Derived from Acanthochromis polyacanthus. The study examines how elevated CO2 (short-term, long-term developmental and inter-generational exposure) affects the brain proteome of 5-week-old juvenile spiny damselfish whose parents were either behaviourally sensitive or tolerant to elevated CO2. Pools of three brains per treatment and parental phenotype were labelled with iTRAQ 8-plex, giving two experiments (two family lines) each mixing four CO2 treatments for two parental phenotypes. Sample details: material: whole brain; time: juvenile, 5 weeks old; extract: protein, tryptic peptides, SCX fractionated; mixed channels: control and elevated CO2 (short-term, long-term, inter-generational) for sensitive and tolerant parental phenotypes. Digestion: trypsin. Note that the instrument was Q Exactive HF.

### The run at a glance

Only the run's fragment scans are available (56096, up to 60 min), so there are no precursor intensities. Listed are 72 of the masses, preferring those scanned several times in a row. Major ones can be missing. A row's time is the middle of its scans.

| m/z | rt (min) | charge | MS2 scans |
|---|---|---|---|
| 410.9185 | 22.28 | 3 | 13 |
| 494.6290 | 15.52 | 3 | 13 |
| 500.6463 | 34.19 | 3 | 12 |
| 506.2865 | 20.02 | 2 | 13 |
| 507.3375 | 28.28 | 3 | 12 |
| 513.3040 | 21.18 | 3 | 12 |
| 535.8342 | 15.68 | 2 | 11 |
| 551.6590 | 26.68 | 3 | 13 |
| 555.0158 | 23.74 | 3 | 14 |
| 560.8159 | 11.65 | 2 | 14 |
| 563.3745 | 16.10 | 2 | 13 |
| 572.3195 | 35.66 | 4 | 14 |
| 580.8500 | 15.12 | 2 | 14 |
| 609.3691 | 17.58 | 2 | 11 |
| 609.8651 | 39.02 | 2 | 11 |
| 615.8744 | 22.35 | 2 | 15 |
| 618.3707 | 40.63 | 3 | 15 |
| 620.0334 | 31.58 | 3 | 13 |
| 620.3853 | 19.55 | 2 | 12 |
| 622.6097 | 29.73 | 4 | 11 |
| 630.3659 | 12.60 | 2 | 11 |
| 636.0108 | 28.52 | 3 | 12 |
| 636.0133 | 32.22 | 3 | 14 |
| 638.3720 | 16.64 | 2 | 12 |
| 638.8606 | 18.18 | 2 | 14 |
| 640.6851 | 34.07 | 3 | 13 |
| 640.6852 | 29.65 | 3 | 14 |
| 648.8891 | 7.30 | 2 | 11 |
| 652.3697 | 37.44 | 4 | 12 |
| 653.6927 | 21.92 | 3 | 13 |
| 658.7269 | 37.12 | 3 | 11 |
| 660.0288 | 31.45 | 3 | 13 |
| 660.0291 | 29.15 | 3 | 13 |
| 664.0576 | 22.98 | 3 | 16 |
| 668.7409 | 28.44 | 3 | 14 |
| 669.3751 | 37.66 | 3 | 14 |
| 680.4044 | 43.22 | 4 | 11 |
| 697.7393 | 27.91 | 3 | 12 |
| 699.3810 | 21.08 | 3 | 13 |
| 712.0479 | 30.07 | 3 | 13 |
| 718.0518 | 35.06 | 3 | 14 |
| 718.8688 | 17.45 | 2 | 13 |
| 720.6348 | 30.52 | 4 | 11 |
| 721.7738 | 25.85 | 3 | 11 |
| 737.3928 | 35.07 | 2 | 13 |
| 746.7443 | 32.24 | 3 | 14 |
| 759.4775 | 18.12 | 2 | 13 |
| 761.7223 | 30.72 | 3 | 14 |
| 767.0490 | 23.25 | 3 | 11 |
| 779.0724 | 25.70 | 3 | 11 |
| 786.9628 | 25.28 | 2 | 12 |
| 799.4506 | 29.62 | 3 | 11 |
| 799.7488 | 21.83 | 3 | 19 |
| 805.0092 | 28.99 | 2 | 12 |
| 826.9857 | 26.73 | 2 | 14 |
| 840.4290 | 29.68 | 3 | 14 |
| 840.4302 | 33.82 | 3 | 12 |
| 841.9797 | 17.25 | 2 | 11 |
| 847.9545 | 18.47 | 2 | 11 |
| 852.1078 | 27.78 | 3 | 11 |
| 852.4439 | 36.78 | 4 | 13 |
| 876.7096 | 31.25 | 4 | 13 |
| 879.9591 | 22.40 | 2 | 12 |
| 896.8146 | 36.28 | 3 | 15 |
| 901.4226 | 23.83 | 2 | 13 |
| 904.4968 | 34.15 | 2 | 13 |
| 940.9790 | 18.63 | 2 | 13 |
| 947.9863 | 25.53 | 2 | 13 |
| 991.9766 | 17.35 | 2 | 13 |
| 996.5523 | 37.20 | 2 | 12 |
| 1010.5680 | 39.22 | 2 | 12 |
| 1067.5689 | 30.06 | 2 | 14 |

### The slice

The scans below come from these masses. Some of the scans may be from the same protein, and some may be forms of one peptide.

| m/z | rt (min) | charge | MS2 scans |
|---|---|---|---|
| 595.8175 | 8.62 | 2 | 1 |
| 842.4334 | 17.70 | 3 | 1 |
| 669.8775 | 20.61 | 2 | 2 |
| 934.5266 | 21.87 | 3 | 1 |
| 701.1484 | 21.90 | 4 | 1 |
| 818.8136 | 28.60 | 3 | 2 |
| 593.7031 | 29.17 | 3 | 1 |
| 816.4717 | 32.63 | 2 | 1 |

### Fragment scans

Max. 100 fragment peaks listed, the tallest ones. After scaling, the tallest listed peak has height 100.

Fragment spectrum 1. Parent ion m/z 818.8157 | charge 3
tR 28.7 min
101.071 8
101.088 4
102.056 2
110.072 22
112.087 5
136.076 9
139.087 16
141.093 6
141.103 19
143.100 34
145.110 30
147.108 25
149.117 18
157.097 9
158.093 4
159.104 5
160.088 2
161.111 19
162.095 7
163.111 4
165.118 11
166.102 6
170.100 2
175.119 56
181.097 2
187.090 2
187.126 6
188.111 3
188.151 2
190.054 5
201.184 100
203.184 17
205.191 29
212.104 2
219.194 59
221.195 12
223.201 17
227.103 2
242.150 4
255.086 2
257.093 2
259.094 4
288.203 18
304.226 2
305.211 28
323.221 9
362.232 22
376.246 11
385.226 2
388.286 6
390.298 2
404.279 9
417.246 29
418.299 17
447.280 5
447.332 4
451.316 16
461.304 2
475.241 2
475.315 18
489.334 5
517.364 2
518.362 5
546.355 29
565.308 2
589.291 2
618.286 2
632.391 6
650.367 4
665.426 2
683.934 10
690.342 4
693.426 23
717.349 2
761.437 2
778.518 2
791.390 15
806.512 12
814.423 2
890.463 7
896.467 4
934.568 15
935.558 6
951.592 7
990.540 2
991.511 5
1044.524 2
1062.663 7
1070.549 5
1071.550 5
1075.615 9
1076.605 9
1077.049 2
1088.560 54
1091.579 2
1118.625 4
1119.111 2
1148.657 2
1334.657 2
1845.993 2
Matched peaks:
| m/z | ion |
|---|---|
| 175.119 | y1 +R |
| 417.246 | y3 +LE |
| 589.291 | y5 +GD |
| 690.342 | y6 +T |
| 791.390 | y7 +T |
| 890.463 | y8 +V |
| 991.511 | y9 +T |
| 1088.560 | y10 +P |
| 990.540 | y15(2+) |
| 362.232 | b1 +[iTRAQ8plex]-G |
| 475.315 | b2 +L |
| 546.355 | b3 +A |
| 693.426 | b4 +F |
| 806.512 | b5 +L |
| 934.568 | b6 +Q |
| 683.934 | b7(2+) +K[iTRAQ8plex] |
| 158.093 | y1-17 |
| 1070.549 | y10-18 |
| 1071.550 | y10-17 |
| 518.362 | a3 |
| 665.426 | a4 |
| 778.518 | a5 |
| 101.071 | imm Q |
| 102.056 | imm E |
| 112.087 | imm R-17 |
| 305.211 | intact tag |
Best match: [iTRAQ8plex]-GLAFLQK[iTRAQ8plex]PTVTTGDLER, 90%
Protein: Microtubule-associated protein 1Sb (A0A3Q1EAQ3)

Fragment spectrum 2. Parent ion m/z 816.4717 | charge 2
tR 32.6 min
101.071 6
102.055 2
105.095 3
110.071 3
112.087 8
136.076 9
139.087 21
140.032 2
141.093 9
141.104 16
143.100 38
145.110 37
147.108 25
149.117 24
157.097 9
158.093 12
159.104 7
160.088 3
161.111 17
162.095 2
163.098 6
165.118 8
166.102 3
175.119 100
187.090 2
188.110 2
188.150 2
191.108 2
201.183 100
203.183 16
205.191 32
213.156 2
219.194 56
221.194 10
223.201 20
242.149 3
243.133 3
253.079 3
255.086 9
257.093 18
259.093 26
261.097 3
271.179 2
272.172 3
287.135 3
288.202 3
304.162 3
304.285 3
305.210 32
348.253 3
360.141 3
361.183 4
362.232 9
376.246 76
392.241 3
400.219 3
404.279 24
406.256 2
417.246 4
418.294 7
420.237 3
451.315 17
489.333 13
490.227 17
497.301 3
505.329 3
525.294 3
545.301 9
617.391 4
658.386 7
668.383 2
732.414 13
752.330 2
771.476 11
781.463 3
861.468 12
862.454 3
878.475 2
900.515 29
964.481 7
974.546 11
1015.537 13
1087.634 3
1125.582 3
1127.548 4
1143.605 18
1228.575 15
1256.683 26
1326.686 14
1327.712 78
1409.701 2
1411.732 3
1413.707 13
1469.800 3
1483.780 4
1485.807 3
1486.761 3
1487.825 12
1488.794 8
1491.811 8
Matched peaks:
| m/z | ion |
|---|---|
| 175.119 | y1 +R |
| 304.162 | y2 +E |
| 417.246 | y3 +L |
| 545.301 | y4 +Q |
| 658.386 | y5 +L |
| 771.476 | y6 +L |
| 900.515 | y7 +E |
| 1015.537 | y8 +D |
| 1143.605 | y9 +Q |
| 1256.683 | y10 +L |
| 376.246 | b1 +[iTRAQ8plex]-A |
| 489.333 | b2 +L |
| 617.391 | b3 +Q |
| 732.414 | b4 +D |
| 861.468 | b5 +E |
| 974.546 | b6 +L |
| 1087.634 | b7 +L |
| 158.093 | y1-17 |
| 287.135 | y2-17 |
| 400.219 | y3-17 |
| 1125.582 | y9-18 |
| 348.253 | a1 |
| 101.071 | imm Q |
| 102.055 | imm E |
| 112.087 | imm R-17 |
| 305.210 | intact tag |
Best match: [iTRAQ8plex]-ALQDELLQLER, 90%
Protein: PYM homolog 1, exon junction complex associated factor (A0A3Q1GW90)

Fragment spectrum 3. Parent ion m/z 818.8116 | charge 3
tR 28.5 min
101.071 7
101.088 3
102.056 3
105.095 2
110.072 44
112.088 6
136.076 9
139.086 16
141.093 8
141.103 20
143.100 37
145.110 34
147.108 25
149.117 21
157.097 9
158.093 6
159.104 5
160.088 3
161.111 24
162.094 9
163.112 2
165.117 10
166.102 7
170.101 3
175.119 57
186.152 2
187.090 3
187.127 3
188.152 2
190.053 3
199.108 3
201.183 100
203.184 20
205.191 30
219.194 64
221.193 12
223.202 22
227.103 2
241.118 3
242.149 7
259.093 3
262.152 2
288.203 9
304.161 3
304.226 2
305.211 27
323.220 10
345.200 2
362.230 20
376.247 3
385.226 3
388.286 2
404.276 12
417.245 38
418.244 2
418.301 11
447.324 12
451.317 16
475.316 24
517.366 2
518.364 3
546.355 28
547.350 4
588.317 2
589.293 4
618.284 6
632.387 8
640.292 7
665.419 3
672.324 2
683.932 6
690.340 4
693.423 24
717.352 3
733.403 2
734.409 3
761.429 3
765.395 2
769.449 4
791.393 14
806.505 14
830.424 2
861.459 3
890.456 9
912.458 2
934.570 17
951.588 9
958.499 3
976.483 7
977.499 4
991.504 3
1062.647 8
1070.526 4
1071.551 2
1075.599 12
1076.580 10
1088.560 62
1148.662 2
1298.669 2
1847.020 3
The same precursor as scan 1 and at about the same time. The peaks in common include scan 1's y1, y3, y5, y6, y7, y8, y9 and y10.
Matched peaks:
| m/z | ion |
|---|---|
| 175.119 | y1 +R |
| 304.161 | y2 +E |
| 417.245 | y3 +L |
| 589.293 | y5 +GD |
| 690.340 | y6 +T |
| 791.393 | y7 +T |
| 890.456 | y8 +V |
| 991.504 | y9 +T |
| 1088.560 | y10 +P |
| 362.230 | b1 +[iTRAQ8plex]-G |
| 475.316 | b2 +L |
| 546.355 | b3 +A |
| 693.423 | b4 +F |
| 806.505 | b5 +L |
| 934.570 | b6 +Q |
| 683.932 | b7(2+) +K[iTRAQ8plex] |
| 158.093 | y1-17 |
| 672.324 | y6-18 |
| 447.324 | a2 |
| 518.364 | a3 |
| 101.071 | imm Q |
| 102.056 | imm E |
| 112.088 | imm R-17 |
| 305.211 | intact tag |
Best match: [iTRAQ8plex]-GLAFLQK[iTRAQ8plex]PTVTTGDLER, 99%
Protein: Microtubule-associated protein 1Sb (A0A3Q1EAQ3)

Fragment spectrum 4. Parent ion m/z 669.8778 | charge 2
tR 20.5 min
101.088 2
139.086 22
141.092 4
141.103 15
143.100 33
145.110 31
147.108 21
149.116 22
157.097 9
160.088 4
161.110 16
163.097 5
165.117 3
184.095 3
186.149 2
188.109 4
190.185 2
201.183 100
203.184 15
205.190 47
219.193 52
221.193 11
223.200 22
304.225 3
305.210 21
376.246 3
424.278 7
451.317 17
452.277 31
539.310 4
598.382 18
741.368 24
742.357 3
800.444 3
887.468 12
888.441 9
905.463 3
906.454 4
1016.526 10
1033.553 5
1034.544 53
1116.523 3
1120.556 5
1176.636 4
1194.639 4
Matched peaks: none made
Best match: unknown

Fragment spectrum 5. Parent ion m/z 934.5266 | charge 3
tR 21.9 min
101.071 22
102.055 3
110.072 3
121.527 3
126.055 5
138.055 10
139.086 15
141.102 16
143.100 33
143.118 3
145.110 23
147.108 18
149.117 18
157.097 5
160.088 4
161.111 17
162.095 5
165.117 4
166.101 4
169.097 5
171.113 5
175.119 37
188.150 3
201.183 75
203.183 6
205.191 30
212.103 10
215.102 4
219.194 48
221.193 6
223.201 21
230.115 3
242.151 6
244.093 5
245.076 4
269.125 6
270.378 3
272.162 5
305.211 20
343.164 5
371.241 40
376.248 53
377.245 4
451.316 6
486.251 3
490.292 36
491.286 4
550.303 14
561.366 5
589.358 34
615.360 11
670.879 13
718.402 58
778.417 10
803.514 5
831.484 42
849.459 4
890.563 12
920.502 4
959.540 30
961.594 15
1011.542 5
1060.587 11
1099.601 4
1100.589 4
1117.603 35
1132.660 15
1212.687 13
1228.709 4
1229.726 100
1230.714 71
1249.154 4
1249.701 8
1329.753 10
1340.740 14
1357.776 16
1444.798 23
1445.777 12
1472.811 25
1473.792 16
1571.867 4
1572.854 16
Matched peaks:
| m/z | ion |
|---|---|
| 175.119 | y1 +R |
| 371.241 | y3 +PV |
| 890.563 | y5 +SK[iTRAQ8plex] |
| 961.594 | y6 +A |
| 1132.660 | y8 +GN |
| 1229.726 | y9 +P |
| 615.360 | y9(2+) |
| 1357.776 | y10 +Q |
| 1472.811 | y11 +D |
| 1571.867 | y12 +V |
| 376.248 | b1 +[iTRAQ8plex]-A |
| 490.292 | b2 +N |
| 589.358 | b3 +V |
| 718.402 | b4 +E |
| 831.484 | b5 +L |
| 959.540 | b6 +Q |
| 1060.587 | b7 +T |
| 1117.603 | b8 +G |
| 1230.714 | b9 +L |
| 1329.753 | b10 +V |
| 1444.798 | b11 +D |
| 1572.854 | b12 +Q |
| 1340.740 | y10-17 |
| 670.879 | y10-17(2+) |
| 1099.601 | b8-18 |
| 1100.589 | b8-17 |
| 1212.687 | b9-18 |
| 561.366 | a3 |
| 143.118 | GL-28 internal |
| 171.113 | GL internal |
| 215.102 | VD internal |
| 242.151 | LQ internal |
| 244.093 | DQ internal |
| 269.125 | PGN internal |
| 272.162 | TGL internal |
| 101.071 | imm Q |
| 102.055 | imm E |
| 305.211 | intact tag |
Best match: [iTRAQ8plex]-ANVELQTGLVDQPGNASK[iTRAQ8plex]PVR, 99%
Protein: Microtubule-associated protein 1Sb (A0A3Q1EAQ3)

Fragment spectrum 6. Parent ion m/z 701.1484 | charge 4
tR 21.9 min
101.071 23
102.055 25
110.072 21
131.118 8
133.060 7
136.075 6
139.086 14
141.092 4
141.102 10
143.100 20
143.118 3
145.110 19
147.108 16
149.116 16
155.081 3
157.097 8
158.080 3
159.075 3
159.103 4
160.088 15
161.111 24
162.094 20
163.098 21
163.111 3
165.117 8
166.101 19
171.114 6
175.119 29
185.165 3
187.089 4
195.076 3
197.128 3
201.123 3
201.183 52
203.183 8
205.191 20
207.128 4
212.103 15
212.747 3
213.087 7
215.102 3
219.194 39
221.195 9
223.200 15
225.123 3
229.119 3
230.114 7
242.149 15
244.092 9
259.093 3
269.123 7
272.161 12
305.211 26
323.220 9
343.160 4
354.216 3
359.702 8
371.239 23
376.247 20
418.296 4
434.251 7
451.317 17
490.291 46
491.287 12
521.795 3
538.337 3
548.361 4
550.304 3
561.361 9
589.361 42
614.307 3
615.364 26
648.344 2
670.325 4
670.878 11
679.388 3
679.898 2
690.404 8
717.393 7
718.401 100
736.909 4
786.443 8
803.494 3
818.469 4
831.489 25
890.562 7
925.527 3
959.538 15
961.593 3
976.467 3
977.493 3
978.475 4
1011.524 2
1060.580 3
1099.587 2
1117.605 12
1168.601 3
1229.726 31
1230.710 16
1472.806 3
The same neutral mass as scan 5, in a different charge state and at about the same time. The peaks in common include scan 5's b9, y1, y3, y5, y6, y9, y9(2+) and y11.
Matched peaks:
| m/z | ion |
|---|---|
| 175.119 | y1 +R |
| 371.239 | y3 +PV |
| 890.562 | y5 +SK[iTRAQ8plex] |
| 961.593 | y6 +A |
| 538.337 | y7(2+) +N |
| 1229.726 | y9 +PG |
| 615.364 | y9(2+) |
| 679.388 | y10(2+) +Q |
| 1472.806 | y11 +D |
| 736.909 | y11(2+) |
| 786.443 | y12(2+) +V |
| 376.247 | b1 +[iTRAQ8plex]-A |
| 490.291 | b2 +N |
| 589.361 | b3 +V |
| 718.401 | b4 +E |
| 831.489 | b5 +L |
| 959.538 | b6 +Q |
| 1060.580 | b7 +T |
| 1117.605 | b8 +G |
| 1230.710 | b9 +L |
| 354.216 | y3-17 |
| 670.878 | y10-17(2+) |
| 1099.587 | b8-18 |
| 561.361 | a3 |
| 690.404 | a4 |
| 803.494 | a5 |
| 269.123 | PGN internal |
| 272.161 | TGL internal |
| 343.160 | NVE internal |
| 101.071 | imm Q |
| 102.055 | imm E |
| 305.211 | intact tag |
Best match: [iTRAQ8plex]-ANVELQTGLVDQPGNASK[iTRAQ8plex]PVR, 99%
Protein: Microtubule-associated protein 1Sb (A0A3Q1EAQ3)

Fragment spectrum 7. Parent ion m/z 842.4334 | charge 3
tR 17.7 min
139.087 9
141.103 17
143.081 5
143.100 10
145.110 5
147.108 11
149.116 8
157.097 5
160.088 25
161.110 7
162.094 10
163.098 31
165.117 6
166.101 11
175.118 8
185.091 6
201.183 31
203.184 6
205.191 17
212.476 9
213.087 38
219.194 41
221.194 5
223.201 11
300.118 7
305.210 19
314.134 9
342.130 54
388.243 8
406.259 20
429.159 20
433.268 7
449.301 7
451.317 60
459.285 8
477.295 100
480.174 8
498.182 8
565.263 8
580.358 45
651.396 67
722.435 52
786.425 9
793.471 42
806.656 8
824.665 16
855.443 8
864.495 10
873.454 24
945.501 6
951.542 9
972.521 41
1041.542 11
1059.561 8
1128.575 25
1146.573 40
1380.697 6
Matched peaks:
| m/z | ion |
|---|---|
| 451.317 | y1 +K[iTRAQ8plex] |
| 580.358 | y2 +E |
| 651.396 | y3 +A |
| 722.435 | y4 +A |
| 793.471 | y5 +A |
| 864.495 | y6 +A |
| 951.542 | y7 +S |
| 406.259 | b1 +[iTRAQ8plex]-T |
| 477.295 | b2 +A |
| 786.425 | b5 +PPD |
| 873.454 | b6 +S |
| 972.521 | b7 +V |
| 1059.561 | b8 +S |
| 1146.573 | b9 +S |
| 459.285 | b2-18 |
| 855.443 | b6-18 |
| 1041.542 | b8-18 |
| 1128.575 | b9-18 |
| 449.301 | a2 |
| 143.081 | AA internal |
| 157.097 | SP-28 internal |
| 185.091 | SP internal |
| 213.087 | PD internal |
| 300.118 | PDS internal |
| 342.130 | PDE internal |
| 429.159 | SPDE internal |
| 305.210 | intact tag |
Best match: [iTRAQ8plex]-TAPPDSVSSPDESSAAAAEK[iTRAQ8plex], 99%
Protein: PYM homolog 1, exon junction complex associated factor (A0A3Q1GW90)

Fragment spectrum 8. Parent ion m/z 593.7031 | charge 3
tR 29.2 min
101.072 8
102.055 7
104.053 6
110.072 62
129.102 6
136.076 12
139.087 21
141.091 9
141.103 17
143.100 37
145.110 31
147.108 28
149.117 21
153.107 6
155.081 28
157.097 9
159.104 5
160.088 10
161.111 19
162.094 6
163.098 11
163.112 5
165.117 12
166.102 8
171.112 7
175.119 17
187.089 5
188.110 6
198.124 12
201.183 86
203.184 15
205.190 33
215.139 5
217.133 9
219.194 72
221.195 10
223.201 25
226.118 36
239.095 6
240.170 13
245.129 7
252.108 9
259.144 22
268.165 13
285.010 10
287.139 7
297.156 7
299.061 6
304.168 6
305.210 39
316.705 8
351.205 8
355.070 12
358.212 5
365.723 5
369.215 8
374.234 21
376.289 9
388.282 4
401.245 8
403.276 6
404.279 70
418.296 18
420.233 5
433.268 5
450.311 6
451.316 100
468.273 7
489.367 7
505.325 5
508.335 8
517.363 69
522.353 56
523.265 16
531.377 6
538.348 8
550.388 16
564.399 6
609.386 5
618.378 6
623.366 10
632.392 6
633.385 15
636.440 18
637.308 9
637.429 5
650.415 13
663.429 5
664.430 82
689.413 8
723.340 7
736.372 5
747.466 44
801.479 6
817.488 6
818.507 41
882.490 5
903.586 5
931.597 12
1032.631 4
Matched peaks:
| m/z | ion |
|---|---|
| 451.316 | y1 +K[iTRAQ8plex] |
| 522.353 | y2 +A |
| 650.415 | y3 +Q |
| 747.466 | y4 +P |
| 374.234 | y4(2+) |
| 404.279 | b1 +[iTRAQ8plex]-V |
| 517.363 | b2 +L |
| 664.430 | b3 +F |
| 818.507 | b5 +PG |
| 931.597 | b6 +I |
| 1032.631 | b7 +T |
| 505.325 | y2-17 |
| 633.385 | y3-17 |
| 365.723 | y4-17(2+) |
| 623.366 | y9-17(2+) |
| 376.289 | a1 |
| 489.367 | a2 |
| 636.440 | a3 |
| 268.165 | PGI internal |
| 297.156 | PQA internal |
| 358.212 | LFP internal |
| 369.215 | PGIT internal |
| 101.072 | imm Q |
| 305.210 | intact tag |
Best match: [iTRAQ8plex]-VLFPGITPQAK[iTRAQ8plex], 99%
Protein: Microtubule-associated protein 1Sb (A0A3Q1EAQ3)

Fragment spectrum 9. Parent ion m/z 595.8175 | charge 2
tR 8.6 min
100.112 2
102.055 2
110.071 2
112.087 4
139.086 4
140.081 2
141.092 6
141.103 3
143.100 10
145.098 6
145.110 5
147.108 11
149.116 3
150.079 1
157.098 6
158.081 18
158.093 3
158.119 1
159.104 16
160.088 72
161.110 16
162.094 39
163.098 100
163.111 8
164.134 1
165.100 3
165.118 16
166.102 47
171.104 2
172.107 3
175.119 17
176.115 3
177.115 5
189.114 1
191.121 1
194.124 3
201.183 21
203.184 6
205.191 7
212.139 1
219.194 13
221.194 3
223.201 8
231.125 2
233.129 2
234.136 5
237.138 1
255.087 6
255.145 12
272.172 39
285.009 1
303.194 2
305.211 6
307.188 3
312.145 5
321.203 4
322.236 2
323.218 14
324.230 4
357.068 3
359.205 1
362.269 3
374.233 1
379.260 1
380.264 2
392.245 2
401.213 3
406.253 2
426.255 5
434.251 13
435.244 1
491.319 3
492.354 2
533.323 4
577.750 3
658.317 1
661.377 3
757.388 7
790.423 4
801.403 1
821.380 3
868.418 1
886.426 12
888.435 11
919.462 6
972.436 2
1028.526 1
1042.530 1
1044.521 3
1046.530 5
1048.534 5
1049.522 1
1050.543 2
Matched peaks:
| m/z | ion |
|---|---|
| 175.119 | y1 +R |
| 272.172 | y2 +P |
| 401.213 | y3 +E |
| 658.317 | y5 +QE |
| 757.388 | y6 +V |
| 434.251 | b1 +[iTRAQ8plex]-E |
| 533.323 | b2 +V |
| 661.377 | b3 +Q |
| 790.423 | b4 +E |
| 919.462 | b5 +E |
| 158.093 | y1-17 |
| 255.145 | y2-17 |
| 406.253 | a1 |
| 102.055 | imm E |
| 112.087 | imm R-17 |
| 305.211 | intact tag |
Best match: [iTRAQ8plex]-EVQEEPR, 99%
Protein: Microtubule-associated protein 1Sb (A0A3Q1EAQ3)

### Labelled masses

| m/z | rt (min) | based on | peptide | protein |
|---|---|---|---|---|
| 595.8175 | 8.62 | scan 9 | [iTRAQ8plex]-EVQEEPR | Microtubule-associated protein 1Sb (A0A3Q1EAQ3) |
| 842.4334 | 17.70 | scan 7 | [iTRAQ8plex]-TAPPDSVSSPDESSAAAAEK[iTRAQ8plex] | PYM homolog 1, exon junction complex associated factor (A0A3Q1GW90) |
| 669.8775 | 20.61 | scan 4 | unknown | - |
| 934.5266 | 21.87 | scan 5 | [iTRAQ8plex]-ANVELQTGLVDQPGNASK[iTRAQ8plex]PVR | Microtubule-associated protein 1Sb (A0A3Q1EAQ3) |
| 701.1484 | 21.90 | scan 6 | [iTRAQ8plex]-ANVELQTGLVDQPGNASK[iTRAQ8plex]PVR | Microtubule-associated protein 1Sb (A0A3Q1EAQ3) |
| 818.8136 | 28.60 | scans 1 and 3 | [iTRAQ8plex]-GLAFLQK[iTRAQ8plex]PTVTTGDLER | Microtubule-associated protein 1Sb (A0A3Q1EAQ3) |
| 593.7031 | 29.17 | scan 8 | [iTRAQ8plex]-VLFPGITPQAK[iTRAQ8plex] | Microtubule-associated protein 1Sb (A0A3Q1EAQ3) |
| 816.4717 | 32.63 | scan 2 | [iTRAQ8plex]-ALQDELLQLER | PYM homolog 1, exon junction complex associated factor (A0A3Q1GW90) |

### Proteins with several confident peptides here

- Scans 1, 3, 5, 6, 8 and 9: 4 peptides of Microtubule-associated protein 1Sb (A0A3Q1EAQ3). These scans cover residues 10-16, 464-474, 484-500 and 783-803 of its 1353 residues.
- Scans 2 and 7: 2 peptides of PYM homolog 1, exon junction complex associated factor (A0A3Q1GW90). These scans cover residues 154-173 and 215-225 of its 227 residues.